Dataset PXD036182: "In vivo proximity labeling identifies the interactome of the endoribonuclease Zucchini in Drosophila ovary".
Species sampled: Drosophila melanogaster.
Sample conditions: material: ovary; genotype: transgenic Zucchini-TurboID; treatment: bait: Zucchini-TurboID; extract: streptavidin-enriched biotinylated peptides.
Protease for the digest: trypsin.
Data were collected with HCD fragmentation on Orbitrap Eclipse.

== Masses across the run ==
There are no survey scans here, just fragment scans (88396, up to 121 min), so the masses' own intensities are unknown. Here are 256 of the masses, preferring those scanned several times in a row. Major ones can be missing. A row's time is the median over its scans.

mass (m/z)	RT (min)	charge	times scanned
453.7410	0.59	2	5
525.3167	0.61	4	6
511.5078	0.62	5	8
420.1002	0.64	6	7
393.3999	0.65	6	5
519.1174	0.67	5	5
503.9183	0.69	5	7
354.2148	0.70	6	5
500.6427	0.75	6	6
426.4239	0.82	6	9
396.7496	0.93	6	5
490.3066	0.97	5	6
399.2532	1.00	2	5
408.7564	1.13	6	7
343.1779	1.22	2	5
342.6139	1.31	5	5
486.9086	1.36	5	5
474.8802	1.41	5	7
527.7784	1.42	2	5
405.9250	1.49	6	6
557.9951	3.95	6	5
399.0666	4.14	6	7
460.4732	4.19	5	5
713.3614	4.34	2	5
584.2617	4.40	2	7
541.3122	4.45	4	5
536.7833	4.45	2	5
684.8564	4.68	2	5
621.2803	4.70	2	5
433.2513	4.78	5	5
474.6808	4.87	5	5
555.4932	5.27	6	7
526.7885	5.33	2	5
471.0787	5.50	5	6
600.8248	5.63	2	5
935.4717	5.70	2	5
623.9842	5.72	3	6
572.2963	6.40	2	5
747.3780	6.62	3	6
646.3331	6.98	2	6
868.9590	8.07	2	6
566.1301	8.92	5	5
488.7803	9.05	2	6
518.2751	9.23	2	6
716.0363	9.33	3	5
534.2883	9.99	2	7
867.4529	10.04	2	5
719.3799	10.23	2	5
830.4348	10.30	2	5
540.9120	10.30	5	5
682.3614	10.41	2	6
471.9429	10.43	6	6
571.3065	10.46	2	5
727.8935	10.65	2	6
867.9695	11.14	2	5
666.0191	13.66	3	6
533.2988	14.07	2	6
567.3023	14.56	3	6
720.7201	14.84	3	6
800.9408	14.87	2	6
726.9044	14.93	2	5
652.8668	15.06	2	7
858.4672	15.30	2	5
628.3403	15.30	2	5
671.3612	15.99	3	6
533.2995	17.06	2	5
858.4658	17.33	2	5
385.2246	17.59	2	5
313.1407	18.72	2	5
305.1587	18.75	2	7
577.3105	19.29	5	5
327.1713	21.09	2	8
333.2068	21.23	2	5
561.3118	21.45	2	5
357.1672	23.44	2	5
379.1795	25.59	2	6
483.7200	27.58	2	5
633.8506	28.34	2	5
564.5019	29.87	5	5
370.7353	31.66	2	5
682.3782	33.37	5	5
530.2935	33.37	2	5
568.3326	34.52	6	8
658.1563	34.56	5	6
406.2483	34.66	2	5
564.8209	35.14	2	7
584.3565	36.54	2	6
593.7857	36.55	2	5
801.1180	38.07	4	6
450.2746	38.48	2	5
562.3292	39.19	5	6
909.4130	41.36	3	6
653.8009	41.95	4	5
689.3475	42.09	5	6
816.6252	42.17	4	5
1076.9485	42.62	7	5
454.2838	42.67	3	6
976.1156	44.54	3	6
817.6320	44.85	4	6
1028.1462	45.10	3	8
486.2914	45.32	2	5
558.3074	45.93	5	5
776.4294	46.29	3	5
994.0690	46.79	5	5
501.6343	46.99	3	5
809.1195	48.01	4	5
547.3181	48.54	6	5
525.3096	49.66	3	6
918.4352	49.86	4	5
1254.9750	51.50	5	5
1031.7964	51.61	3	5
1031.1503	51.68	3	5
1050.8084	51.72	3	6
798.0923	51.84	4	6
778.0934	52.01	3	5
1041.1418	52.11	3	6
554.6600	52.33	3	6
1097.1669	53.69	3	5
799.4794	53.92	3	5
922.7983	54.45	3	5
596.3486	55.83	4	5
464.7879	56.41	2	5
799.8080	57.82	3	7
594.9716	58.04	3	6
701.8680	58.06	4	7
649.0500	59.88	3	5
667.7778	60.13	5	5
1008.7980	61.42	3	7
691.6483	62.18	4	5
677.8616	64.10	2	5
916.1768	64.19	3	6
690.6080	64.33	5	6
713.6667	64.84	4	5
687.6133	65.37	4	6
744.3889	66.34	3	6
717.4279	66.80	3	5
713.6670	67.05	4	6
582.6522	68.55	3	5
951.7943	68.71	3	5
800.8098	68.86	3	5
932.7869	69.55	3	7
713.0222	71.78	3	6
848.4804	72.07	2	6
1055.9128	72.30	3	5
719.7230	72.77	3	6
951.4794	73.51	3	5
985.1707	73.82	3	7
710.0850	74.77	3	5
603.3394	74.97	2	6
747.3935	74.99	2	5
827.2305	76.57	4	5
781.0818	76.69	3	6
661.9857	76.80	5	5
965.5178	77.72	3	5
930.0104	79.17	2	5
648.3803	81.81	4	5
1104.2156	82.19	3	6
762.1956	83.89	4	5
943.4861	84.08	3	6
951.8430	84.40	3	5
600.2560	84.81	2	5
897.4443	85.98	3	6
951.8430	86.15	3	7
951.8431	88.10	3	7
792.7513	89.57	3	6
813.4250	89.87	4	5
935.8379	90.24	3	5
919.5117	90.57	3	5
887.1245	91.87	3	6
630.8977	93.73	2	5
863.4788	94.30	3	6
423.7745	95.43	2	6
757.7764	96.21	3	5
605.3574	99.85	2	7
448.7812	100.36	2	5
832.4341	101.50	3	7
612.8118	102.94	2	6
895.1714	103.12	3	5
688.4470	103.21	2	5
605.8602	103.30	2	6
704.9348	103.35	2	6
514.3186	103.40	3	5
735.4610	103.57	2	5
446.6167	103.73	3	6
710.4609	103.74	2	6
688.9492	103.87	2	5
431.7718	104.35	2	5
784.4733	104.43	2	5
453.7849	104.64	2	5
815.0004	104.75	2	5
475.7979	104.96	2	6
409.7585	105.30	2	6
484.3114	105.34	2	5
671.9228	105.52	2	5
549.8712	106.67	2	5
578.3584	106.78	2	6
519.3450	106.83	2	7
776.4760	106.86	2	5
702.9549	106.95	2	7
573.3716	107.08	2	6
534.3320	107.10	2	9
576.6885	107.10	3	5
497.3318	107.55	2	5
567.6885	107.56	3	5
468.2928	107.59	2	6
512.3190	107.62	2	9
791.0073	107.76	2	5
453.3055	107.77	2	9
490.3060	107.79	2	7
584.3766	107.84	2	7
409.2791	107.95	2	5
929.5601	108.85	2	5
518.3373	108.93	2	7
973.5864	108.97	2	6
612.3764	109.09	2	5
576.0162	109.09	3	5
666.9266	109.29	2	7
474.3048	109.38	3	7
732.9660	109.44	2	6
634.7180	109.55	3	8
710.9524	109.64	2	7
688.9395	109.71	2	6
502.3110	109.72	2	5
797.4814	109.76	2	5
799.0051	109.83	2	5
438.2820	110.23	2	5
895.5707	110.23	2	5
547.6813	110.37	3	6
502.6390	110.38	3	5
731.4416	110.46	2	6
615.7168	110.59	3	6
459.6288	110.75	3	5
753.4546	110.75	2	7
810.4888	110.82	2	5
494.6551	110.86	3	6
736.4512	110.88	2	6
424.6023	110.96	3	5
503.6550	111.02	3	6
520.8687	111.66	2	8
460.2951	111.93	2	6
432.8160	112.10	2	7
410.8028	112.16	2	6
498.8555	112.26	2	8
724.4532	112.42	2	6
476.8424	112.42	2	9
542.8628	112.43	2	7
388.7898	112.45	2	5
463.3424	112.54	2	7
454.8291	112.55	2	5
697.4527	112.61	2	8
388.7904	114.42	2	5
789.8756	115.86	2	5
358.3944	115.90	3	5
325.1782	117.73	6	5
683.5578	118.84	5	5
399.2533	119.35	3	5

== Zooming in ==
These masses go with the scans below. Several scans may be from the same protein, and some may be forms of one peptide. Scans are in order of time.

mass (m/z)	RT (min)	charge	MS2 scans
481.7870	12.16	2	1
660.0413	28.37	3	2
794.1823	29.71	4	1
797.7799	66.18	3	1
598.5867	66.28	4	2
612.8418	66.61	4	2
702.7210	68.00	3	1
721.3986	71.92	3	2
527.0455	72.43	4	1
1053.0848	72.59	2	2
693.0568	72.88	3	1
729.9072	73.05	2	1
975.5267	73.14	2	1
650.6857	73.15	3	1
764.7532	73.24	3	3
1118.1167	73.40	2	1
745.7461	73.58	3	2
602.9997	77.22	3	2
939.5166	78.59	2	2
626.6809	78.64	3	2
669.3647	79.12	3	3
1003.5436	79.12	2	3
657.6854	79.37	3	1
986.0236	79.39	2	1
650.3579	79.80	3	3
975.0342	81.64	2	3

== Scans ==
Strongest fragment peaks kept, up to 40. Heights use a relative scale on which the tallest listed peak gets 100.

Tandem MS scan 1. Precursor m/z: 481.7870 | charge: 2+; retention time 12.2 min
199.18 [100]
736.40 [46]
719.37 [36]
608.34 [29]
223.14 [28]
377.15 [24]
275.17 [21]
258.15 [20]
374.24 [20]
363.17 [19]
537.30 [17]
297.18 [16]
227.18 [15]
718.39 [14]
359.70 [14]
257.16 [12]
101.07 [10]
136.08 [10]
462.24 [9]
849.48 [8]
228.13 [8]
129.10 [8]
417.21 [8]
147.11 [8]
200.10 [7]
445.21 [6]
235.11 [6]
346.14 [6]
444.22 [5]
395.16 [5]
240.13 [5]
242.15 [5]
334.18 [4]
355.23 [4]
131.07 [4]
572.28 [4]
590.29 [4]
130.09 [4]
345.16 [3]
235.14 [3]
Likeliest peptide: LIQAYVQK - almost certain
Protein: Vitellogenin-3 (Yp3, P06607)
Ion assignments: 101.07 immonium Q; 129.10 y1-H2O; 130.09 y1-NH3; 136.08 immonium Y; 147.11 y1; 199.18 a2; 200.10 QA internal; 227.18 b2; 228.13 VQ internal; 235.11 AY internal; 242.15 IQ internal; 257.16 y2-H2O; 258.15 y2-NH3; 275.17 y2; 334.18 AYV internal; 355.23 b3; 363.17 QAY internal; 374.24 y3; 462.24 QAYV internal; 537.30 y4; 608.34 y5; 719.37 y6-NH3; 736.40 y6; 849.48 y7

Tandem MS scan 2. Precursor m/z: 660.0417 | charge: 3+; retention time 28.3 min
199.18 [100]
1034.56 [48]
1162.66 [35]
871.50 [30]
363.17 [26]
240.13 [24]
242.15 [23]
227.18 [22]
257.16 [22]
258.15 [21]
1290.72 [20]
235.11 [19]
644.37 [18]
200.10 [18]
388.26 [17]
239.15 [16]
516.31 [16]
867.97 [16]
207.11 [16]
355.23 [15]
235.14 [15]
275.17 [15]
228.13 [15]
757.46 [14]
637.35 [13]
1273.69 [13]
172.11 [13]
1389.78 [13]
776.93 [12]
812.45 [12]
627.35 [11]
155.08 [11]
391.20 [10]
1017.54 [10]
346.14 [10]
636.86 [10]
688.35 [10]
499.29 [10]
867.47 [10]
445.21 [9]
Against scan 1, this peptide measures about 1015.54 Da heavier. Recurring here: scan 1's b2, b3 and y2. Shifted by that mass: that scan's y1 to 1162.66 (y9 here), y3 to 1389.78 (y11 here).
Likeliest peptide: LIQAYVQKYNLQQLQK - almost certain
Protein: Vitellogenin-3 (Yp3, P06607)
Ion assignments: 172.11 QA-CO internal; 199.18 a2; 200.10 QA internal; 207.11 AY-CO internal; 227.18 b2; 228.13 VQ internal; 235.11 AY internal; 242.15 IQ internal; 257.16 y2-H2O; 258.15 y2-NH3; 275.17 y2; 355.23 b3; 363.17 QAY internal; 388.26 y3; 391.20 YVQ internal; 499.29 y4-NH3; 516.31 y4; 627.35 y5-NH3; 637.35 y10-NH3++; 644.37 y5; 757.46 y6; 776.93 y12++; 812.45 y13++; 867.97 y14-NH3++; 871.50 y7; 1017.54 y8-NH3; 1034.56 y8; 1162.66 y9; 1273.69 y10-NH3; 1290.72 y10; 1389.78 y11

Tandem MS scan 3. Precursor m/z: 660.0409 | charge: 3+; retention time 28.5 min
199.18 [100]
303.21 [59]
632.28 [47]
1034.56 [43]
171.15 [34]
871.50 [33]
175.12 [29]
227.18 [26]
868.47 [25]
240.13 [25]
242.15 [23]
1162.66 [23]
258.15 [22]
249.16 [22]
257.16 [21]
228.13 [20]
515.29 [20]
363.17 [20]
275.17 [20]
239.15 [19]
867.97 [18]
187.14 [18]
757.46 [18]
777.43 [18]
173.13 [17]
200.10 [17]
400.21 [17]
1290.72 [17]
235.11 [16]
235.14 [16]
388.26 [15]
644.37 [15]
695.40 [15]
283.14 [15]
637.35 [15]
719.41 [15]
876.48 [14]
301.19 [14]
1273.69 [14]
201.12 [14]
Same precursor as scan 2 and at about the same time. The peaks in common include scan 2's y2, y3, y5, y6, y7, y8, y9 and y10.
Likeliest peptide: LIQAYVQKYNLQQLQK - almost certain
Protein: Vitellogenin-3 (Yp3, P06607)
Ion assignments: 199.18 a2; 200.10 QA internal; 227.18 b2; 228.13 VQ internal; 235.11 AY internal; 242.15 IQ internal; 257.16 y2-H2O; 258.15 y2-NH3; 275.17 y2; 363.17 QAY internal; 388.26 y3; 637.35 y10-NH3++; 644.37 y5; 695.40 y11++; 757.46 y6; 867.97 y14-NH3++; 868.47 y14-NH3++ isotope; 871.50 y7; 876.48 y14++; 1034.56 y8; 1162.66 y9; 1273.69 y10-NH3; 1290.72 y10

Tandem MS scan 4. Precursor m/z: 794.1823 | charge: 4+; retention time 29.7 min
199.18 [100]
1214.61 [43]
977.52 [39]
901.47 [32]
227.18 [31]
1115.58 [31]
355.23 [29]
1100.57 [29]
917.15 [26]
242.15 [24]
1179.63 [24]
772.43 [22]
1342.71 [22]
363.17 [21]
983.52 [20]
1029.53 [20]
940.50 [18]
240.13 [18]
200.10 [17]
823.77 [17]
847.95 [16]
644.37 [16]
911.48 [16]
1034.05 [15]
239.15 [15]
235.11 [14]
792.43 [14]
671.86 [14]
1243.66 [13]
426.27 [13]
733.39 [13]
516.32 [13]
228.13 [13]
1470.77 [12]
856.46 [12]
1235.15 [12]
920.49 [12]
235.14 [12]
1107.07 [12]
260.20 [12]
Compared with scan 2, this peptide measures about 1195.60 Da heavier. The peaks in common include that scan's b2 and b3. Shifted by that mass: that scan's y2 to 1470.77 (y12 here).
Likeliest peptide: LIQAYVQKYNLQQLQKNAQEQQQQLK - almost certain
Protein: Vitellogenin-3 (Yp3, P06607)
Ion assignments: 199.18 a2; 200.10 QA internal; 227.18 b2; 228.13 VQ internal; 235.11 AY internal; 242.15 IQ internal; 260.20 y2; 355.23 b3; 363.17 QAY internal; 426.27 b4; 516.32 y4; 644.37 y5; 671.86 y11++; 772.43 y6; 792.43 y13++; 847.95 y14-NH3++; 856.46 y14++; 901.47 y7; 911.48 y15-H2O++; 920.49 y15++; 940.50 y23+++; 1029.53 y8; 1034.05 y17++; 1100.57 y9; 1107.07 y18-NH3++; 1115.58 y18++; 1179.63 y19++; 1214.61 y10; 1235.15 y20-NH3++; 1243.66 y20++; 1342.71 y11; 1470.77 y12

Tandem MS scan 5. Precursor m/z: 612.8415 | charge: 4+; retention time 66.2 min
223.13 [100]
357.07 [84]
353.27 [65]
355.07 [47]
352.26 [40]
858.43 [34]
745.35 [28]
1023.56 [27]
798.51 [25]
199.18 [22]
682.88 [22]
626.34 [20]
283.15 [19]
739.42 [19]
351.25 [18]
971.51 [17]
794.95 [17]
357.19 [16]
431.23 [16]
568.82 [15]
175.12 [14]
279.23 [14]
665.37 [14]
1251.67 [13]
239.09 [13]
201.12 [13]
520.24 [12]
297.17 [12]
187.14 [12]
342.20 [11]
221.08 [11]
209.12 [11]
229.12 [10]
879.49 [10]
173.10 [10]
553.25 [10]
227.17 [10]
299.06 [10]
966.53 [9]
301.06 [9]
Likeliest peptide: (cam)-SAKAASGDLIIIDLGSTLTNFKR - less likely / SAK(cam)AASGDLIIIDLGSTLTNFKR - less likely
These differ only in where the modification sits.
Protein: Vitellogenin-3 (Yp3, P06607), if the peptide is right
Ion assignments (first sequence): 175.12 y1; 342.20 DLI internal; 568.82 y10++; 626.34 y11++; 665.37 y5; 682.88 y12++; 739.42 y13++; 745.35 b8; 858.43 b9; 966.53 y8; 971.51 b10; 1023.56 y9; 1251.67 y11

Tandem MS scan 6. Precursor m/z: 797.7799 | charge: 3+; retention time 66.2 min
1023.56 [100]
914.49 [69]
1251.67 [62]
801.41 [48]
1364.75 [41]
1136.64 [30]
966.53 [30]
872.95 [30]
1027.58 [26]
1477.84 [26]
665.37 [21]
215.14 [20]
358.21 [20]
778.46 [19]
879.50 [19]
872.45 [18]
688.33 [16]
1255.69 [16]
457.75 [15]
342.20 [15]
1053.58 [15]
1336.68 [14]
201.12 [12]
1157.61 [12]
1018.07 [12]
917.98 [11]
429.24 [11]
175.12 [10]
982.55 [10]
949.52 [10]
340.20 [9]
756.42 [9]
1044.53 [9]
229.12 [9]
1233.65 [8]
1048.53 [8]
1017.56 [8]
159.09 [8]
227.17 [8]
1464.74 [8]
Likeliest peptide: SAKAASGDLIIIDLGSTLTNFKR - almost certain
Protein: Vitellogenin-3 (Yp3, P06607)
Ion assignments: 175.12 y1; 201.12 DL-CO internal; 215.14 TL internal; 227.17 LI internal; 229.12 DL internal; 340.20 b4-H2O; 342.20 DLI internal; 358.21 b4; 429.24 b5; 457.75 b10++; 665.37 y5; 688.33 b8; 778.46 y6; 801.41 b9; 879.50 y7; 914.49 b10; 966.53 y8; 1017.56 y19++; 1018.07 y19++ isotope; 1023.56 y9; 1027.58 b11; 1136.64 y10; 1233.65 y11-H2O; 1251.67 y11; 1255.69 b13; 1364.75 y12; 1477.84 y13

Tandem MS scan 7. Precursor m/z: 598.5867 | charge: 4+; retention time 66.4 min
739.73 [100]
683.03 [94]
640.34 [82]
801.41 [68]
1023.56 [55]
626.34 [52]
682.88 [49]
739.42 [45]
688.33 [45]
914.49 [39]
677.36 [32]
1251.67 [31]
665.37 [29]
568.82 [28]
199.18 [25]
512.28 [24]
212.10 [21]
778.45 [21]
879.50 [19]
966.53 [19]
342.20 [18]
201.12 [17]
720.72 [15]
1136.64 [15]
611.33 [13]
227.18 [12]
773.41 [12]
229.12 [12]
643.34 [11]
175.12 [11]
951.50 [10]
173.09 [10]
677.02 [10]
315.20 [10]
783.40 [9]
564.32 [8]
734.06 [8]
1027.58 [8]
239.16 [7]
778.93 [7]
Same neutral mass as scan 6, at another charge and at about the same time. Recurring here: scan 6's y1, y5, y6, y7, y8, y9, y10 and y11.
Likeliest peptide: SAKAASGDLIIIDLGSTLTNFKR - almost certain
Protein: Vitellogenin-3 (Yp3, P06607)
Ion assignments: 175.12 y1; 199.18 LI-CO internal; 201.12 DL-CO internal; 227.18 LI internal; 229.12 DL internal; 342.20 DLI internal; 512.28 y9++; 564.32 y4; 568.82 y10++; 626.34 y11++; 665.37 y5; 682.88 y12++; 688.33 b8; 739.42 y13++; 773.41 a9; 778.45 y6; 783.40 b9-H2O; 801.41 b9; 879.50 y7; 914.49 b10; 966.53 y8; 1023.56 y9; 1027.58 b11; 1136.64 y10; 1251.67 y11

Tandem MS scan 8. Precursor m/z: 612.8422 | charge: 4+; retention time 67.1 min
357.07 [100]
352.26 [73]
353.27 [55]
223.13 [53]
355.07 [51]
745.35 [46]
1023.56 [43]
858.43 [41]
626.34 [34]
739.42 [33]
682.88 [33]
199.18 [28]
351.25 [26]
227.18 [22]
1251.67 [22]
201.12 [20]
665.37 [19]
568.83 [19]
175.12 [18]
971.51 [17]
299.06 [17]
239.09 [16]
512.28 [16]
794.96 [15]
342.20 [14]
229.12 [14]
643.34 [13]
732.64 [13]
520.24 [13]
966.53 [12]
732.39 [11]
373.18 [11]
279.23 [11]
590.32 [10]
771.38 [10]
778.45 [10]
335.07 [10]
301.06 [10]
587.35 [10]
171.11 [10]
Likeliest peptide: (cam)-SAKAASGDLIIIDLGSTLTNFKR - less likely / SAK(cam)AASGDLIIIDLGSTLTNFKR - less likely
These differ only in where the modification sits.
Protein: Vitellogenin-3 (Yp3, P06607), if the peptide is right
Ion assignments (first sequence): 175.12 y1; 342.20 DLI internal; 373.18 b8++; 512.28 y9++; 568.83 y10++; 626.34 y11++; 665.37 y5; 682.88 y12++; 739.42 y13++; 745.35 b8; 778.45 y6; 858.43 b9; 966.53 y8; 971.51 b10; 1023.56 y9; 1251.67 y11

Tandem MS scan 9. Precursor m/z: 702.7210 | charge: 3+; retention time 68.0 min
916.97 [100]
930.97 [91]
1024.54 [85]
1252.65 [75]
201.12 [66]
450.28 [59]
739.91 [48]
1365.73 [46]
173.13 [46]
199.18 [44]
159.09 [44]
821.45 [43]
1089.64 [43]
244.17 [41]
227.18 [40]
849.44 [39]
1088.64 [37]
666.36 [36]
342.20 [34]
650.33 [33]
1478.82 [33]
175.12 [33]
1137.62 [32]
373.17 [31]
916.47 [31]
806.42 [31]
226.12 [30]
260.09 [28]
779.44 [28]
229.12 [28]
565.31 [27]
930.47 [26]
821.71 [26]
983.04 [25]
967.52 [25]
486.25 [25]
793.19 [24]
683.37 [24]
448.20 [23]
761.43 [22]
Likeliest peptide: AASGDLIIIDLGSTLTN(deam)FKR - almost certain
Protein: Vitellogenin-3 (Yp3, P06607)
Ion assignments: 175.12 y1; 260.09 SGD internal; 342.20 DLI internal; 373.17 SGDL internal; 450.28 y3; 565.31 y4; 666.36 y5; 683.37 y12++; 739.91 y13++; 761.43 y6-H2O; 779.44 y6; 967.52 y8; 1024.54 y9; 1137.62 y10; 1252.65 y11; 1365.73 y12; 1478.82 y13

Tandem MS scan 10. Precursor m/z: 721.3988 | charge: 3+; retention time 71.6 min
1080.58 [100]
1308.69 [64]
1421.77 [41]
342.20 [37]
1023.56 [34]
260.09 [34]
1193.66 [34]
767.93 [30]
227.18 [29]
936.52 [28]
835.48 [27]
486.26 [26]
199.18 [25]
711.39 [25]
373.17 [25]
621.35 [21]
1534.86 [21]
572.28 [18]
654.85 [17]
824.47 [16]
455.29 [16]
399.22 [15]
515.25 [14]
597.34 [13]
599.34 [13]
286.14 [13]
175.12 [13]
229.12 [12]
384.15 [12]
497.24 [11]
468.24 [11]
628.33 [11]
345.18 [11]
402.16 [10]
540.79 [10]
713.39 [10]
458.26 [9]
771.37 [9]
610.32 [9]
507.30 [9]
Compared with scan 9, the neutral mass is about 56.03 Da heavier. Shared peaks include scan 9's y1. Shifted by that mass: scan 9's y4 to 621.35, y6 to 835.48, y8 to 1023.56, y9 to 1080.58, y10 to 1193.66.
Likeliest peptide: AASGDLIIIDLGSTLTNFK(cam)R - more likely than not
Protein: Vitellogenin-3 (Yp3, P06607), if the peptide is right
Ion assignments: 175.12 y1; 199.18 LI-CO internal; 227.18 LI internal; 229.12 DL internal; 260.09 SGD internal; 286.14 GDL internal; 342.20 DLI internal; 373.17 SGDL internal; 384.15 b5-H2O; 399.22 GDLI internal; 402.16 b5; 455.29 DLII internal; 497.24 b6-H2O; 507.30 y3; 515.25 b6; 540.79 y9++; 597.34 y10++; 610.32 b7-H2O; 621.35 y4; 628.33 b7; 654.85 y11++; 711.39 y12++; 767.93 y13++; 824.47 y14++; 835.48 y6; 936.52 y7; 1023.56 y8; 1080.58 y9; 1193.66 y10; 1308.69 y11; 1421.77 y12; 1534.86 y13

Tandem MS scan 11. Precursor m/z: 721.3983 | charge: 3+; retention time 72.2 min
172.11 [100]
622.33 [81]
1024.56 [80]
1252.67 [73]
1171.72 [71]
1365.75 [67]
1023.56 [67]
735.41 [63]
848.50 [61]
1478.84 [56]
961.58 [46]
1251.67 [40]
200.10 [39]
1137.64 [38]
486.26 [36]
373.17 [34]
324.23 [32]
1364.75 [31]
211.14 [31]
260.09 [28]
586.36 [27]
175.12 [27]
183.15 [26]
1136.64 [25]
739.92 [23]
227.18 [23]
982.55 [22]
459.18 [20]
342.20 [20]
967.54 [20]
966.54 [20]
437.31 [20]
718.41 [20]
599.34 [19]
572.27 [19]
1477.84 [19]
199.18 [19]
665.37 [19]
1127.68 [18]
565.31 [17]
Compared with scan 7, the neutral mass is about 229.14 Da lighter. Recurring here: scan 7's y1, y5, y8, y9, y10 and y11. Moved by the same mass: that scan's b8 to 459.18 (b5 here), b9 to 572.27 (b6 here).
Likeliest peptide: (cam)-AASGDLIIIDLGSTLTNFKR - more likely than not
Protein: Vitellogenin-3 (Yp3, P06607), if the peptide is right
Ion assignments: 172.11 a2; 175.12 y1; 200.10 b2; 260.09 SGD internal; 342.20 DLI internal; 373.17 SGDL internal; 459.18 b5; 572.27 b6; 665.37 y5; 966.54 y8; 967.54 y8 isotope; 1023.56 y9; 1024.56 y9 isotope; 1136.64 y10; 1251.67 y11; 1364.75 y12; 1477.84 y13

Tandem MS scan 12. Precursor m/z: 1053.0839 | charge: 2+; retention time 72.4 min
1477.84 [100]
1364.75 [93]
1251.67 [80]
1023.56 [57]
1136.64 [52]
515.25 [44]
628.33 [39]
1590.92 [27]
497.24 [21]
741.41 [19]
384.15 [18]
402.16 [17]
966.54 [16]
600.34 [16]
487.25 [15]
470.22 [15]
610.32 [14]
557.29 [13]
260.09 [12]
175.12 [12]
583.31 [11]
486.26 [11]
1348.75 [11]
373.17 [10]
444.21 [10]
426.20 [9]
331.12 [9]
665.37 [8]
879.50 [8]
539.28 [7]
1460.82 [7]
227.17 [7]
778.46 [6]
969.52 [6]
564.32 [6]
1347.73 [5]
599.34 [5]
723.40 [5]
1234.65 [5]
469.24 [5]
Compared with scan 9, this peptide measures about 0.99 Da lighter. The peaks in common include that scan's y1. Shifted by that mass: scan 9's y4 to 564.32, y5 to 665.37, y6 to 778.46, y8 to 966.54, y9 to 1023.56.
Likeliest peptide: AASGDLIIIDLGSTLTNFKR - almost certain
Protein: Vitellogenin-3 (Yp3, P06607)
Ion assignments: 175.12 y1; 227.17 LI internal; 260.09 SGD internal; 331.12 ASGD internal; 373.17 SGDL internal; 384.15 b5-H2O; 402.16 b5; 487.25 a6; 497.24 b6-H2O; 515.25 b6; 564.32 y4; 600.34 a7; 610.32 b7-H2O; 628.33 b7; 665.37 y5; 723.40 b8-H2O; 741.41 b8; 778.46 y6; 879.50 y7; 966.54 y8; 969.52 b10; 1023.56 y9; 1136.64 y10; 1234.65 y11-NH3; 1251.67 y11; 1347.73 y12-NH3; 1364.75 y12; 1460.82 y13-NH3; 1477.84 y13; 1590.92 y14

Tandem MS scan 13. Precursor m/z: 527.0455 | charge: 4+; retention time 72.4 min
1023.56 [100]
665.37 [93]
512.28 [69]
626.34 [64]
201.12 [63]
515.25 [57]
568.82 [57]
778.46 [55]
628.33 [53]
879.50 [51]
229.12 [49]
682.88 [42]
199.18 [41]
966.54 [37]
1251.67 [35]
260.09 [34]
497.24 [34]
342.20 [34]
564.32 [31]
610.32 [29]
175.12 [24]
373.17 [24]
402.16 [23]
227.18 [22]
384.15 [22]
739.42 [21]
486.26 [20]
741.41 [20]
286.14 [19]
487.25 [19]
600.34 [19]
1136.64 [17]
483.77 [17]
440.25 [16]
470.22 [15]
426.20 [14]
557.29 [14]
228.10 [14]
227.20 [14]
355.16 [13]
The same neutral mass as scan 12, in a different charge state and at about the same time. Recurring here: that scan's y4, y5, y6, y7, y8, y9, y10 and y11.
Likeliest peptide: AASGDLIIIDLGSTLTNFKR - almost certain
Protein: Vitellogenin-3 (Yp3, P06607)
Ion assignments: 175.12 y1; 199.18 LI-CO internal; 201.12 DL-CO internal; 227.18 LI internal; 229.12 DL internal; 260.09 SGD internal; 286.14 GDL internal; 342.20 DLI internal; 373.17 SGDL internal; 384.15 b5-H2O; 402.16 b5; 440.25 y7++; 483.77 y8++; 487.25 a6; 497.24 b6-H2O; 512.28 y9++; 515.25 b6; 564.32 y4; 568.82 y10++; 600.34 a7; 610.32 b7-H2O; 626.34 y11++; 628.33 b7; 665.37 y5; 682.88 y12++; 739.42 y13++; 741.41 b8; 778.46 y6; 879.50 y7; 966.54 y8; 1023.56 y9; 1136.64 y10; 1251.67 y11

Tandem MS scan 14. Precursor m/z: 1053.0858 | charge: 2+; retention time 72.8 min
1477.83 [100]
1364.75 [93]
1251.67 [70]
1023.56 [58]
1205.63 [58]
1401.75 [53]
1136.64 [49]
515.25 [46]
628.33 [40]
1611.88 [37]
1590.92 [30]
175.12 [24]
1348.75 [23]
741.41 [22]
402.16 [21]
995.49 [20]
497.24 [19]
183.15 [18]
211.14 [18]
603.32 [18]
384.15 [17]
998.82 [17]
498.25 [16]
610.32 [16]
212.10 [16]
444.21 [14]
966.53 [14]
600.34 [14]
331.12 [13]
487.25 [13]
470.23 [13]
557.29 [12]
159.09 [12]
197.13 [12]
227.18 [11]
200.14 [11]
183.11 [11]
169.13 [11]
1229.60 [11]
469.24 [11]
The same precursor as scan 12 and at about the same time. Recurring here: that scan's y1, y8, y9, y10, y11, y12, y13 and y14.
Likeliest peptide: AASGDLIIIDLGSTLTNFKR - highly likely
Protein: Vitellogenin-3 (Yp3, P06607)
Ion assignments: 175.12 y1; 212.10 b3-H2O; 227.18 LI internal; 331.12 ASGD internal; 384.15 b5-H2O; 402.16 b5; 487.25 a6; 497.24 b6-H2O; 515.25 b6; 600.34 a7; 610.32 b7-H2O; 628.33 b7; 741.41 b8; 966.53 y8; 1023.56 y9; 1136.64 y10; 1251.67 y11; 1364.75 y12; 1477.83 y13; 1590.92 y14

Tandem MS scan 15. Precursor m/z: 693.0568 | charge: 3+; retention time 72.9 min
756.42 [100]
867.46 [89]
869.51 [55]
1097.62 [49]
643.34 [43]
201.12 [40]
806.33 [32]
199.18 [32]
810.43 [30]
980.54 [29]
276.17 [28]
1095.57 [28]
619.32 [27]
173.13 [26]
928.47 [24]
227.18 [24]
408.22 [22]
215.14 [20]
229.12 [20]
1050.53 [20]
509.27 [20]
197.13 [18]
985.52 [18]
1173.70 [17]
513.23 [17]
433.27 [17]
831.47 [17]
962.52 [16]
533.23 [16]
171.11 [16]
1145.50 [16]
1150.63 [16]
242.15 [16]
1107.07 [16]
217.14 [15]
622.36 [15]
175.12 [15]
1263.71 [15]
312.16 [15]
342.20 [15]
Likeliest peptide: KAASGDLIIIDLGSTLTNFK - almost certain
Protein: Vitellogenin-3 (Yp3, P06607)
Ion assignments: 171.11 LG internal; 197.13 TL-H2O internal; 199.18 LI-CO internal; 201.12 DL-CO internal; 215.14 TL internal; 227.18 LI internal; 229.12 DL internal; 276.17 y2-H2O; 342.20 DLI internal; 408.22 y3; 509.27 y4; 513.23 b6-NH3; 622.36 y5; 643.34 b7; 756.42 b8; 810.43 y7; 867.46 y8; 869.51 b9; 980.54 y9; 1095.57 y10; 1097.62 b11

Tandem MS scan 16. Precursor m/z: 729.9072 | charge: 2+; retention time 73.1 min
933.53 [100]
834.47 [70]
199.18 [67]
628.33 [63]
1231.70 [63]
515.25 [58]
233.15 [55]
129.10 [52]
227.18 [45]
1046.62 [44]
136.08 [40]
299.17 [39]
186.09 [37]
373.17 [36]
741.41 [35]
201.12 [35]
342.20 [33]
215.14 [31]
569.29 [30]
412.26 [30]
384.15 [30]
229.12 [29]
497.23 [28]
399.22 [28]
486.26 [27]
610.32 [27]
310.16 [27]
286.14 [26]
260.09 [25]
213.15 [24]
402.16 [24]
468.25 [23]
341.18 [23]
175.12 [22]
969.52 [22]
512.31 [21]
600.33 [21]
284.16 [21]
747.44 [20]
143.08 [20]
Relative to scan 13, the neutral mass is about 646.35 Da lighter. Recurring here: scan 13's b5, b6, b7 and b8. Moved by the same mass: scan 13's y7 to 233.15 (y2 here).
Likeliest peptide: AASGDLIIIDLGSTL - almost certain
Protein: Vitellogenin-3 (Yp3, P06607)
Ion assignments: 143.08 b2; 215.14 y2-H2O; 233.15 y2; 260.09 SGD internal; 286.14 GDL internal; 342.20 DLI internal; 373.17 SGDL internal; 384.15 b5-H2O; 399.22 GDLI internal; 402.16 b5; 497.23 b6-H2O; 515.25 b6; 600.33 a7; 610.32 b7-H2O; 628.33 b7; 741.41 b8; 969.52 b10

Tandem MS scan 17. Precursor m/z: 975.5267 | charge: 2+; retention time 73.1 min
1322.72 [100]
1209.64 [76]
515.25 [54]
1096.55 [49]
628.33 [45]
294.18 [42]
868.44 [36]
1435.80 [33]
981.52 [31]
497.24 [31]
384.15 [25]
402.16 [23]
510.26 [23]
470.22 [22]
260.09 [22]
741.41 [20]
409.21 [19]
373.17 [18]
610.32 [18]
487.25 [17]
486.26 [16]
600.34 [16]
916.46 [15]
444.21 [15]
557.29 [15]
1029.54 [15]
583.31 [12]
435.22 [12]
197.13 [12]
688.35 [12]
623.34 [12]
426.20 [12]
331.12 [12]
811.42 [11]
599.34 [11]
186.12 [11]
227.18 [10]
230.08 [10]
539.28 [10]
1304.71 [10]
Against scan 9, the neutral mass is about 156.10 Da lighter. Shifted by that mass: scan 9's y3 to 294.18 (y2 here), y4 to 409.21 (y3 here), y5 to 510.26 (y4 here), y6 to 623.34 (y5 here), y8 to 811.42 (y7 here).
Likeliest peptide: AASGDLIIIDLGSTLTN(deam)FK - almost certain
Protein: Vitellogenin-3 (Yp3, P06607)
Ion assignments: 227.18 LI internal; 260.09 SGD internal; 294.18 y2; 331.12 ASGD internal; 373.17 SGDL internal; 384.15 b5-H2O; 402.16 b5; 409.21 y3; 487.25 a6; 497.24 b6-H2O; 510.26 y4; 515.25 b6; 600.34 a7; 610.32 b7-H2O; 623.34 y5; 628.33 b7; 741.41 b8; 811.42 y7; 868.44 y8; 981.52 y9; 1096.55 y10; 1209.64 y11; 1304.71 y12-H2O; 1322.72 y12; 1435.80 y13

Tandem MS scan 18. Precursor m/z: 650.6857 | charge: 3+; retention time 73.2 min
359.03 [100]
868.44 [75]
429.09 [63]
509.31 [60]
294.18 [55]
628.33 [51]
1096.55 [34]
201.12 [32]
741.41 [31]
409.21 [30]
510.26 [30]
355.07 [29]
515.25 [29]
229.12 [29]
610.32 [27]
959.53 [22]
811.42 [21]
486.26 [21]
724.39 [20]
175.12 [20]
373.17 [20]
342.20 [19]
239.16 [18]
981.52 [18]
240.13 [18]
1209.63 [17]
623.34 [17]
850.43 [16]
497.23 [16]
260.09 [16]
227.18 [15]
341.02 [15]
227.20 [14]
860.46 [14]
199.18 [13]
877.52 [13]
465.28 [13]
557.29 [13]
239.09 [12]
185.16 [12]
Same neutral mass as scan 17, in a different charge state and at about the same time. The peaks in common include that scan's y3, y4, y5, y7, y8, y9, y10 and y11.
Likeliest peptide: AASGDLIIIDLGSTLTN(deam)FK - almost certain
Protein: Vitellogenin-3 (Yp3, P06607)
Ion assignments: 199.18 LI-CO internal; 201.12 DL-CO internal; 227.18 LI internal; 229.12 DL internal; 260.09 SGD internal; 294.18 y2; 342.20 DLI internal; 373.17 SGDL internal; 409.21 y3; 497.23 b6-H2O; 510.26 y4; 515.25 b6; 610.32 b7-H2O; 623.34 y5; 628.33 b7; 724.39 y6; 741.41 b8; 811.42 y7; 850.43 y8-H2O; 868.44 y8; 981.52 y9; 1096.55 y10; 1209.63 y11

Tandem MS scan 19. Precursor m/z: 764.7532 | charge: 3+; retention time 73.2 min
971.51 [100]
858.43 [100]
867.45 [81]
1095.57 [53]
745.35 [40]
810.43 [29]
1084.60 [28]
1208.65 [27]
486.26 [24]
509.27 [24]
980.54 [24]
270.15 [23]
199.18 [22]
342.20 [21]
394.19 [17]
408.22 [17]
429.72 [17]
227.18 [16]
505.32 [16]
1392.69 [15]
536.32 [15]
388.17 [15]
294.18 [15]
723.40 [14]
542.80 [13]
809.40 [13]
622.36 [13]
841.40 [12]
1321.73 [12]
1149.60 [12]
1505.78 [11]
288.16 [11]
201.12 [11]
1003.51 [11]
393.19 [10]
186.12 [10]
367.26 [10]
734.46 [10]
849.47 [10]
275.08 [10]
Likeliest peptide: (cam)-SAKAASGDLIIIDLGSTLTNFK - about even / SAK(cam)AASGDLIIIDLGSTLTNFK - less likely
These differ only in where the modification sits.
Protein: Vitellogenin-3 (Yp3, P06607), if the peptide is right
Ion assignments (first sequence): 199.18 LI-CO internal; 227.18 LI internal; 294.18 y2; 342.20 DLI internal; 408.22 y3; 429.72 b9++; 486.26 b5; 509.27 y4; 542.80 b11++; 622.36 y5; 723.40 y6; 745.35 b8; 810.43 y7; 841.40 b9-NH3; 858.43 b9; 867.45 y8; 971.51 b10; 980.54 y9; 1084.60 b11; 1095.57 y10; 1208.65 y11; 1321.73 y12

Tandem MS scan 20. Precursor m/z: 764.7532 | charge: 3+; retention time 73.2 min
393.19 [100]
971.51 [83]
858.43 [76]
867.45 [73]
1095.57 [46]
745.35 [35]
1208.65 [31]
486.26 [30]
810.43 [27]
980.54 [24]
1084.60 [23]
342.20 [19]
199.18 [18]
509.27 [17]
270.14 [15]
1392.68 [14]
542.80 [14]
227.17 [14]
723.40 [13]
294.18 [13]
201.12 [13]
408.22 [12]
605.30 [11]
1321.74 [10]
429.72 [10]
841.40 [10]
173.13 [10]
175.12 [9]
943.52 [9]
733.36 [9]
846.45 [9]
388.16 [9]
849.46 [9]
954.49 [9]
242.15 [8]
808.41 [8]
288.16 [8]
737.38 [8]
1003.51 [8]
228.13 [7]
Likeliest peptide: (cam)-SAKAASGDLIIIDLGSTLTNFK - less likely / SAK(cam)AASGDLIIIDLGSTLTNFK - less likely / SAKAASGD(cam)LIIIDLGSTLTNFK - less likely
These differ only in where the modification sits.
Protein: Vitellogenin-3 (Yp3, P06607), if the peptide is right
Ion assignments (first sequence): 199.18 LI-CO internal; 227.17 LI internal; 294.18 y2; 342.20 DLI internal; 408.22 y3; 429.72 b9++; 486.26 b5; 509.27 y4; 542.80 b11++; 723.40 y6; 745.35 b8; 810.43 y7; 841.40 b9-NH3; 858.43 b9; 867.45 y8; 943.52 a10; 954.49 b10-NH3; 971.51 b10; 980.54 y9; 1084.60 b11; 1095.57 y10; 1208.65 y11; 1321.74 y12

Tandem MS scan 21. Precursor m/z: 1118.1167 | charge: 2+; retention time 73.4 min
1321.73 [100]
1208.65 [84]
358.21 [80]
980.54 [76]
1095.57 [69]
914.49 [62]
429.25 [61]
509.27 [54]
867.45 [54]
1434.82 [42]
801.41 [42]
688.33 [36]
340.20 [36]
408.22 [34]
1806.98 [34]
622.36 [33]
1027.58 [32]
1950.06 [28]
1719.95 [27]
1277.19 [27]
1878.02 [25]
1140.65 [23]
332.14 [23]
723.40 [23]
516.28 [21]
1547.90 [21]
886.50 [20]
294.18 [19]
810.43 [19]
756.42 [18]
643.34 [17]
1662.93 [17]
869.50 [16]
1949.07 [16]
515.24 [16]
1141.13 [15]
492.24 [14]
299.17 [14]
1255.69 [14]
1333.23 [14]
Against scan 7, the neutral mass is about 156.10 Da lighter. The peaks in common include that scan's b8, b9, b10 and b11. Shifted by that mass: scan 7's y4 to 408.22 (y3 here), y5 to 509.27 (y4 here), y6 to 622.36 (y5 here), y7 to 723.40 (y6 here), y8 to 810.43 (y7 here).
Likeliest peptide: SAKAASGDLIIIDLGSTLTNFK - almost certain
Protein: Vitellogenin-3 (Yp3, P06607)
Ion assignments: 294.18 y2; 340.20 b4-H2O; 358.21 b4; 408.22 y3; 429.25 b5; 492.24 y4-NH3; 509.27 y4; 516.28 b6; 622.36 y5; 688.33 b8; 723.40 y6; 801.41 b9; 810.43 y7; 867.45 y8; 886.50 a10; 914.49 b10; 980.54 y9; 1027.58 b11; 1095.57 y10; 1208.65 y11; 1255.69 b13; 1321.73 y12; 1434.82 y13; 1547.90 y14; 1662.93 y15; 1719.95 y16; 1806.98 y17; 1878.02 y18; 1949.07 y19; 1950.06 y19 isotope

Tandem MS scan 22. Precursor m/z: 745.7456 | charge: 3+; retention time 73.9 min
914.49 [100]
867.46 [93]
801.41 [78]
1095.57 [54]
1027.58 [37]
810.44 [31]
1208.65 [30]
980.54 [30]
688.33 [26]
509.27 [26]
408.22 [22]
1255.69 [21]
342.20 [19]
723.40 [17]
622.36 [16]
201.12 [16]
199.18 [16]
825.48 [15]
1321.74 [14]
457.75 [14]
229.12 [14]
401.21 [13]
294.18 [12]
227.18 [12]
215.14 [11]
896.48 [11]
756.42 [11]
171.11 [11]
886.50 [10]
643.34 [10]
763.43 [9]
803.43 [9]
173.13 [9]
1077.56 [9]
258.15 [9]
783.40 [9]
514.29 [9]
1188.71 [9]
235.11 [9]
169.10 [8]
Same neutral mass as scan 21, at another charge and at about the same time. Recurring here: scan 21's y5, y6, y7, y8, y9, y10, y11 and y12.
Likeliest peptide: SAKAASGDLIIIDLGSTLTNFK - almost certain
Protein: Vitellogenin-3 (Yp3, P06607)
Ion assignments: 171.11 LG internal; 199.18 LI-CO internal; 201.12 DL-CO internal; 215.14 TL internal; 227.18 LI internal; 229.12 DL internal; 258.15 LGS internal; 294.18 y2; 342.20 DLI internal; 401.21 b9++; 408.22 y3; 457.75 b10++; 509.27 y4; 514.29 b11++; 622.36 y5; 688.33 b8; 723.40 y6; 783.40 b9-H2O; 801.41 b9; 810.44 y7; 867.46 y8; 886.50 a10; 896.48 b10-H2O; 914.49 b10; 980.54 y9; 1027.58 b11; 1077.56 y10-H2O; 1095.57 y10; 1208.65 y11; 1255.69 b13; 1321.74 y12

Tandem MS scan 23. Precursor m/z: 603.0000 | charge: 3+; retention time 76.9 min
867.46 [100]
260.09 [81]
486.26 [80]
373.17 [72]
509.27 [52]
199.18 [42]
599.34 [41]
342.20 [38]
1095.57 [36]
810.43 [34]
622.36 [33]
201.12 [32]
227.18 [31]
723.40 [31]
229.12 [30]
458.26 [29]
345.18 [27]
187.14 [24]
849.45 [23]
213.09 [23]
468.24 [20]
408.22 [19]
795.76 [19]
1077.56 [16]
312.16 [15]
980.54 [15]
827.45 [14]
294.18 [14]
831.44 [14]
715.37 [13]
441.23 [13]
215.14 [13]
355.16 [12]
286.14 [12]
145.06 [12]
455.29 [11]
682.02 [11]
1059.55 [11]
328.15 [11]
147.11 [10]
Relative to scan 15, the neutral mass is about 270.17 Da lighter. Recurring here: that scan's y3, y4, y5, y7, y8, y9 and y10. Shifted by that mass: that scan's b7 to 373.17 (b4 here), b8 to 486.26 (b5 here), b9 to 599.34 (b6 here), b11 to 827.45 (b8 here).
Likeliest peptide: SGDLIIIDLGSTLTNFK - almost certain
Protein: Vitellogenin-3 (Yp3, P06607)
Ion assignments: 145.06 b2; 147.11 y1; 187.14 TL-CO internal; 199.18 LI-CO internal; 201.12 DL-CO internal; 215.14 TL internal; 227.18 LI internal; 229.12 DL internal; 260.09 b3; 286.14 GDL internal; 294.18 y2; 342.20 DLI internal; 345.18 a4; 355.16 b4-H2O; 373.17 b4; 408.22 y3; 455.29 DLII internal; 458.26 a5; 468.24 b5-H2O; 486.26 b5; 509.27 y4; 599.34 b6; 622.36 y5; 723.40 y6; 810.43 y7; 827.45 b8; 849.45 y8-H2O; 867.46 y8; 980.54 y9; 1077.56 y10-H2O; 1095.57 y10

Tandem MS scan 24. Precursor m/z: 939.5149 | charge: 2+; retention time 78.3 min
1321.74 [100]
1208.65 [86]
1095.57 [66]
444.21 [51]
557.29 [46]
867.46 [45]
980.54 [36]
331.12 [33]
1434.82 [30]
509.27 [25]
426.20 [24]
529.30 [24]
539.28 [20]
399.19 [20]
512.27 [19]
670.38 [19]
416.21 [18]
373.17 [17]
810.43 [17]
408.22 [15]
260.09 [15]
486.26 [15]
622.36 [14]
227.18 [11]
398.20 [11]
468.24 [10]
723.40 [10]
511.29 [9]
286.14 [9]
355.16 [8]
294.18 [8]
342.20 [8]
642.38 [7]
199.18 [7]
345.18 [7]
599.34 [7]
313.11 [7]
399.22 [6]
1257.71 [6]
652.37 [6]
Compared with scan 23, this peptide measures about 71.04 Da heavier. Recurring here: scan 23's y3, y4, y5, y6, y7, y8, y9 and y10. Shifted by that mass: that scan's b3 to 331.12 (b4 here), b4 to 444.21 (b5 here), b5 to 557.29 (b6 here), b6 to 670.38 (b7 here).
Likeliest peptide: ASGDLIIIDLGSTLTNFK - almost certain
Protein: Vitellogenin-3 (Yp3, P06607)
Ion assignments: 199.18 LI-CO internal; 227.18 LI internal; 260.09 SGD internal; 286.14 GDL internal; 294.18 y2; 313.11 b4-H2O; 331.12 b4; 342.20 DLI internal; 373.17 SGDL internal; 399.22 GDLI internal; 408.22 y3; 416.21 a5; 426.20 b5-H2O; 444.21 b5; 509.27 y4; 529.30 a6; 539.28 b6-H2O; 557.29 b6; 622.36 y5; 642.38 a7; 652.37 b7-H2O; 670.38 b7; 723.40 y6; 810.43 y7; 867.46 y8; 980.54 y9; 1095.57 y10; 1208.65 y11; 1321.74 y12; 1434.82 y13

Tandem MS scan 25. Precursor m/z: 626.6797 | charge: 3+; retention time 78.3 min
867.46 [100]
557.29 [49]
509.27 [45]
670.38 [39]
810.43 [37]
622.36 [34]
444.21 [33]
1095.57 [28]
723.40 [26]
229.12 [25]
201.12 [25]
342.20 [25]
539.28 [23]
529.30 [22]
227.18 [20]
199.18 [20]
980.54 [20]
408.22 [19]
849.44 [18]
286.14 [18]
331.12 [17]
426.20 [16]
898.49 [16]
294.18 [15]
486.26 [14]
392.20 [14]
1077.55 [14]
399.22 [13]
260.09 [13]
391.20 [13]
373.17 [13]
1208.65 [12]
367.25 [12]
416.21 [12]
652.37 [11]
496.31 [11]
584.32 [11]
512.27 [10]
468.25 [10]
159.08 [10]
Same neutral mass as scan 24, in a different charge state and at about the same time. The peaks in common include scan 24's y4, y5, y6, y7, y8, y9, y10 and y11.
Likeliest peptide: ASGDLIIIDLGSTLTNFK - almost certain
Protein: Vitellogenin-3 (Yp3, P06607)
Ion assignments: 159.08 b2; 199.18 LI-CO internal; 201.12 DL-CO internal; 227.18 LI internal; 229.12 DL internal; 260.09 SGD internal; 286.14 GDL internal; 294.18 y2; 331.12 b4; 342.20 DLI internal; 373.17 SGDL internal; 391.20 y3-NH3; 399.22 GDLI internal; 408.22 y3; 416.21 a5; 426.20 b5-H2O; 444.21 b5; 509.27 y4; 529.30 a6; 539.28 b6-H2O; 557.29 b6; 622.36 y5; 652.37 b7-H2O; 670.38 b7; 723.40 y6; 810.43 y7; 849.44 y8-H2O; 867.46 y8; 898.49 b9; 980.54 y9; 1077.55 y10-H2O; 1095.57 y10; 1208.65 y11

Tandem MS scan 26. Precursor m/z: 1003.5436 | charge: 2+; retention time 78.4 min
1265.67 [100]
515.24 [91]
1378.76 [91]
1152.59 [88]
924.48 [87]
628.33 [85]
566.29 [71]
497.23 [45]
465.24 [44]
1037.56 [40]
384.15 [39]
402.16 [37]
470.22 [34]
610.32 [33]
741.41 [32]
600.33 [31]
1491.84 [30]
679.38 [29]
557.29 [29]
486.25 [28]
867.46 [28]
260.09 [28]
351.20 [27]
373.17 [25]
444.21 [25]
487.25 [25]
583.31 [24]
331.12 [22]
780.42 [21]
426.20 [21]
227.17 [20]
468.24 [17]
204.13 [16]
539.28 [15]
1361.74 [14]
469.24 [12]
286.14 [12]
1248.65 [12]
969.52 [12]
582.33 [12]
Likeliest peptide: none found

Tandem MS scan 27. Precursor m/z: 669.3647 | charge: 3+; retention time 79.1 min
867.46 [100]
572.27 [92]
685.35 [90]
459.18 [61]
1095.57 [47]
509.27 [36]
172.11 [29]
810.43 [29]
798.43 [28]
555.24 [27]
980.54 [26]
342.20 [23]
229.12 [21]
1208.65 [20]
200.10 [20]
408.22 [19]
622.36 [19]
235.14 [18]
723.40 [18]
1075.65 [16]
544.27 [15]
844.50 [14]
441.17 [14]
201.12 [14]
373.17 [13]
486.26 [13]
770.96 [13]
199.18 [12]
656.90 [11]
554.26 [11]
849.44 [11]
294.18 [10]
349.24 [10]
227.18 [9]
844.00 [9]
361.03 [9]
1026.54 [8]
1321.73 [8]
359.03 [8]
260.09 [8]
Compared with scan 15, the neutral mass is about 71.08 Da lighter. Recurring here: that scan's y3, y4, y5, y7, y8, y9 and y10. Moved by the same mass: that scan's b7 to 572.27 (b6 here), b8 to 685.35 (b7 here), b9 to 798.43 (b8 here), b11 to 1026.54 (b10 here).
Likeliest peptide: (cam)-AASGDLIIIDLGSTLTNFK - more likely than not
Protein: Vitellogenin-3 (Yp3, P06607), if the peptide is right
Ion assignments: 172.11 a2; 199.18 LI-CO internal; 200.10 b2; 201.12 DL-CO internal; 227.18 LI internal; 229.12 DL internal; 260.09 SGD internal; 294.18 y2; 342.20 DLI internal; 373.17 SGDL internal; 408.22 y3; 441.17 b5-H2O; 459.18 b5; 509.27 y4; 544.27 a6; 554.26 b6-H2O; 572.27 b6; 622.36 y5; 685.35 b7; 723.40 y6; 798.43 b8; 810.43 y7; 849.44 y8-H2O; 867.46 y8; 980.54 y9; 1026.54 b10; 1095.57 y10; 1208.65 y11; 1321.73 y12

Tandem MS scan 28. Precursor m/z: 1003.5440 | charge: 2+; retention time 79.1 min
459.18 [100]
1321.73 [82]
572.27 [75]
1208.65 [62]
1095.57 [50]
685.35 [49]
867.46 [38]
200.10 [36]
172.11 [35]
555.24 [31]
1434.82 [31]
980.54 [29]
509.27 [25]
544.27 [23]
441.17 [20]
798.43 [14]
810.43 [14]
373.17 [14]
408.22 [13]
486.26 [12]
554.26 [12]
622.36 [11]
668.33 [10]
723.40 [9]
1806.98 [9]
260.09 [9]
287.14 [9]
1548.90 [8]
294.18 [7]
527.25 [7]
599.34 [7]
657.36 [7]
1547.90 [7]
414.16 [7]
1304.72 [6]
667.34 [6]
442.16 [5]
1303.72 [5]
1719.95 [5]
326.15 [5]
Likeliest peptide: unknown

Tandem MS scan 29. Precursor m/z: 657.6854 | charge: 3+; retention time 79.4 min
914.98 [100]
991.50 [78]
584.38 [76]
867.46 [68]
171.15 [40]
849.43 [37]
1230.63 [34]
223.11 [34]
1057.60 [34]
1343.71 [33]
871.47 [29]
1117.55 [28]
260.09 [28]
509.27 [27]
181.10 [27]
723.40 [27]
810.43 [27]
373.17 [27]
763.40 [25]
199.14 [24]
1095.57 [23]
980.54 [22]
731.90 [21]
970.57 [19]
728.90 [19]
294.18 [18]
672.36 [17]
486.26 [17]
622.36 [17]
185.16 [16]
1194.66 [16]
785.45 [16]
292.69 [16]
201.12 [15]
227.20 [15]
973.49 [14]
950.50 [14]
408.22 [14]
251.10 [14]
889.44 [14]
Compared with scan 17, this peptide measures about 21.00 Da heavier. Recurring here: scan 17's y2. Moved by the same mass: scan 17's y10 to 1117.55, y11 to 1230.63, y12 to 1343.71.
Likeliest peptide: AASGDLIIIDLGSTLTNFK, carrying a sodium ion in place of a proton (+21.982 Da) at an undetermined site - highly likely
Protein: Vitellogenin-3 (Yp3, P06607)
Ion assignments: 251.10 ID(na) internal; 260.09 SGD internal; 294.18 y2; 373.17 SGDL internal; 408.22 y3; 509.27 y4; 622.36 y5; 672.36 y12++; 723.40 y6; 728.90 y13++; 785.45 y14++; 810.43 y7; 867.46 y8; 871.47 y16++; 914.98 y17++; 950.50 y18++; 973.49 b10-H2O; 980.54 y9; 991.50 b10; 1117.55 y10; 1230.63 y11; 1343.71 y12

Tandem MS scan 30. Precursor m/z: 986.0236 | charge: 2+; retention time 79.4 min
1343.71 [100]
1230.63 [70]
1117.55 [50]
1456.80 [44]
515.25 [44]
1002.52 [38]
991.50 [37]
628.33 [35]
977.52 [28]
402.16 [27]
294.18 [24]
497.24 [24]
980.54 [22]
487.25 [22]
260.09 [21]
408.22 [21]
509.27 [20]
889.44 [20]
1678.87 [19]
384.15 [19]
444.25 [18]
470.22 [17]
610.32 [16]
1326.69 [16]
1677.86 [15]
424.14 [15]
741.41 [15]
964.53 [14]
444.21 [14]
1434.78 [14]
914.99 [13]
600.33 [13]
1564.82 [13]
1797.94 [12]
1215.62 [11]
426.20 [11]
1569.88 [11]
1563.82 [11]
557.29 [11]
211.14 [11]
Same neutral mass as scan 29, in a different charge state and at about the same time. The peaks in common include that scan's y2, y3, y4, y9, y10, y11, y12 and y17++.
Likeliest peptide: AASGDLIIIDLGSTLTNFK plus a sodium ion in place of a proton (+21.982 Da), site not determined - highly likely
Protein: Vitellogenin-3 (Yp3, P06607)
Ion assignments: 260.09 SGD internal; 294.18 y2; 384.15 b5-H2O; 402.16 b5; 408.22 y3; 487.25 a6; 497.24 b6-H2O; 509.27 y4; 515.25 b6; 600.33 a7; 610.32 b7-H2O; 628.33 b7; 741.41 b8; 914.99 y17++; 977.52 p-NH3++; 980.54 y9; 991.50 b10; 1117.55 y10; 1230.63 y11; 1326.69 y12-NH3; 1343.71 y12; 1456.80 y13; 1563.82 b16; 1564.82 b16 isotope; 1569.88 y14; 1677.86 b17; 1678.87 b17 isotope

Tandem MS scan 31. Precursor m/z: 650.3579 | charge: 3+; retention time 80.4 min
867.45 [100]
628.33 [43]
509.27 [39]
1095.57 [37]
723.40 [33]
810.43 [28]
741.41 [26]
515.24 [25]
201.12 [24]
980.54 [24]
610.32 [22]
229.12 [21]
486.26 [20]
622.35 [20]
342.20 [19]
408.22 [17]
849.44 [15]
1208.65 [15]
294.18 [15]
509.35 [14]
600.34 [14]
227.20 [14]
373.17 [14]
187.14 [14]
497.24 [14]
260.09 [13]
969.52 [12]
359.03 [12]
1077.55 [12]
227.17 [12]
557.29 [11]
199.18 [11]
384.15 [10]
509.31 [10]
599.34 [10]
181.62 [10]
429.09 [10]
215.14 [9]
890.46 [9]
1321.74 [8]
Relative to scan 18, this peptide measures about 0.98 Da lighter. The peaks in common include scan 18's b6, b7, b8 and y2. Moved by the same mass: scan 18's y3 to 408.22, y4 to 509.27, y5 to 622.35, y6 to 723.40, y7 to 810.43.
Likeliest peptide: AASGDLIIIDLGSTLTNFK - almost certain
Protein: Vitellogenin-3 (Yp3, P06607)
Ion assignments: 187.14 TL-CO internal; 199.18 LI-CO internal; 201.12 DL-CO internal; 215.14 TL internal; 227.17 LI internal; 229.12 DL internal; 260.09 SGD internal; 294.18 y2; 342.20 DLI internal; 373.17 SGDL internal; 384.15 b5-H2O; 408.22 y3; 497.24 b6-H2O; 509.27 y4; 515.24 b6; 600.34 a7; 610.32 b7-H2O; 622.35 y5; 628.33 b7; 723.40 y6; 741.41 b8; 810.43 y7; 849.44 y8-H2O; 867.45 y8; 969.52 b10; 980.54 y9; 1077.55 y10-H2O; 1095.57 y10; 1208.65 y11; 1321.74 y12

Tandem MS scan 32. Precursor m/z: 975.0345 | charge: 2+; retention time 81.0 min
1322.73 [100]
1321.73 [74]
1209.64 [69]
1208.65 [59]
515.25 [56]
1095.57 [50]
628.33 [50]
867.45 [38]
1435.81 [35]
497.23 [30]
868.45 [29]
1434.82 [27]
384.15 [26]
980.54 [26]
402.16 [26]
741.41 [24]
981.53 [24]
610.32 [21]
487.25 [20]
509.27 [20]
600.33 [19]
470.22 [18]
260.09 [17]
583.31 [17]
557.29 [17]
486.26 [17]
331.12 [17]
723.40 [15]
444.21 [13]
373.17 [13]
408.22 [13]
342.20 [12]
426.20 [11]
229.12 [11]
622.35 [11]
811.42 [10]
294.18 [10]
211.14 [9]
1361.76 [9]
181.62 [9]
The same neutral mass as scan 31, at another charge. Recurring here: that scan's y4, y5, y6, y8, y9, y10, y11 and y12.
Likeliest peptide: AASGDLIIIDLGSTLTNFK - almost certain
Protein: Vitellogenin-3 (Yp3, P06607)
Ion assignments: 229.12 DL internal; 260.09 SGD internal; 294.18 y2; 331.12 ASGD internal; 342.20 DLI internal; 373.17 SGDL internal; 384.15 b5-H2O; 402.16 b5; 408.22 y3; 487.25 a6; 497.23 b6-H2O; 509.27 y4; 515.25 b6; 600.33 a7; 610.32 b7-H2O; 622.35 y5; 628.33 b7; 723.40 y6; 741.41 b8; 867.45 y8; 980.54 y9; 1095.57 y10; 1208.65 y11; 1209.64 y11 isotope; 1321.73 y12; 1322.73 y12 isotope; 1434.82 y13; 1435.81 y13 isotope

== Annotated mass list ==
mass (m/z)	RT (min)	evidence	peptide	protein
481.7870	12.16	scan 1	LIQAYVQK	Yp3
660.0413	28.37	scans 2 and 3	LIQAYVQKYNLQQLQK	Yp3
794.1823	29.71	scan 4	LIQAYVQKYNLQQLQKNAQEQQQQLK	Yp3
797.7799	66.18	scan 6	SAKAASGDLIIIDLGSTLTNFKR	Yp3
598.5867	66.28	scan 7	SAKAASGDLIIIDLGSTLTNFKR	Yp3
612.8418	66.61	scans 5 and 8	(cam)-SAKAASGDLIIIDLGSTLTNFKR (only a guess)	Yp3, if the peptide is right
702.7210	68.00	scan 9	AASGDLIIIDLGSTLTN(deam)FKR	Yp3
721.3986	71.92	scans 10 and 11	AASGDLIIIDLGSTLTNFK(cam)R (uncertain)	Yp3, if the peptide is right
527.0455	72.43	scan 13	AASGDLIIIDLGSTLTNFKR	Yp3
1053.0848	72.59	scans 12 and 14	AASGDLIIIDLGSTLTNFKR	Yp3
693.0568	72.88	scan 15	KAASGDLIIIDLGSTLTNFK	Yp3
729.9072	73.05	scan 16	AASGDLIIIDLGSTL	Yp3
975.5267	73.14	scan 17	AASGDLIIIDLGSTLTN(deam)FK	Yp3
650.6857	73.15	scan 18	AASGDLIIIDLGSTLTN(deam)FK	Yp3
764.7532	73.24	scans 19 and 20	(cam)-SAKAASGDLIIIDLGSTLTNFK (only a guess)	Yp3, if the peptide is right
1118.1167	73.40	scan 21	SAKAASGDLIIIDLGSTLTNFK	Yp3
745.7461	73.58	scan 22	SAKAASGDLIIIDLGSTLTNFK	Yp3
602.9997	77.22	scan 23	SGDLIIIDLGSTLTNFK	Yp3
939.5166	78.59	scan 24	ASGDLIIIDLGSTLTNFK	Yp3
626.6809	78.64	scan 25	ASGDLIIIDLGSTLTNFK	Yp3
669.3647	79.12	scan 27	(cam)-AASGDLIIIDLGSTLTNFK (uncertain)	Yp3, if the peptide is right
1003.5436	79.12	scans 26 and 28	unknown	-
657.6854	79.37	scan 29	AASGDLIIIDLGSTLTNFK with a sodium ion in place of a proton (+21.982 Da); the site is not settled	Yp3
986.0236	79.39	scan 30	AASGDLIIIDLGSTLTNFK + a sodium ion in place of a proton (+21.982 Da) (site open)	Yp3
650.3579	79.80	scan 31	AASGDLIIIDLGSTLTNFK	Yp3
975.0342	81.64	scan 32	AASGDLIIIDLGSTLTNFK	Yp3

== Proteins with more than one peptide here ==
- Scans 1, 2, 3, 4, 6, 7, 9, 12, 13, 14, 15, 16, 17, 18, 21, 22, 23, 24, 25, 29, 30, 31 and 32: 11 peptides of Vitellogenin-3 (Yp3, P06607). These scans cover residues 144-169 and 187-209 of its 420 residues. Scans 5, 8, 10, 11, 19, 20 and 27 may belong here too.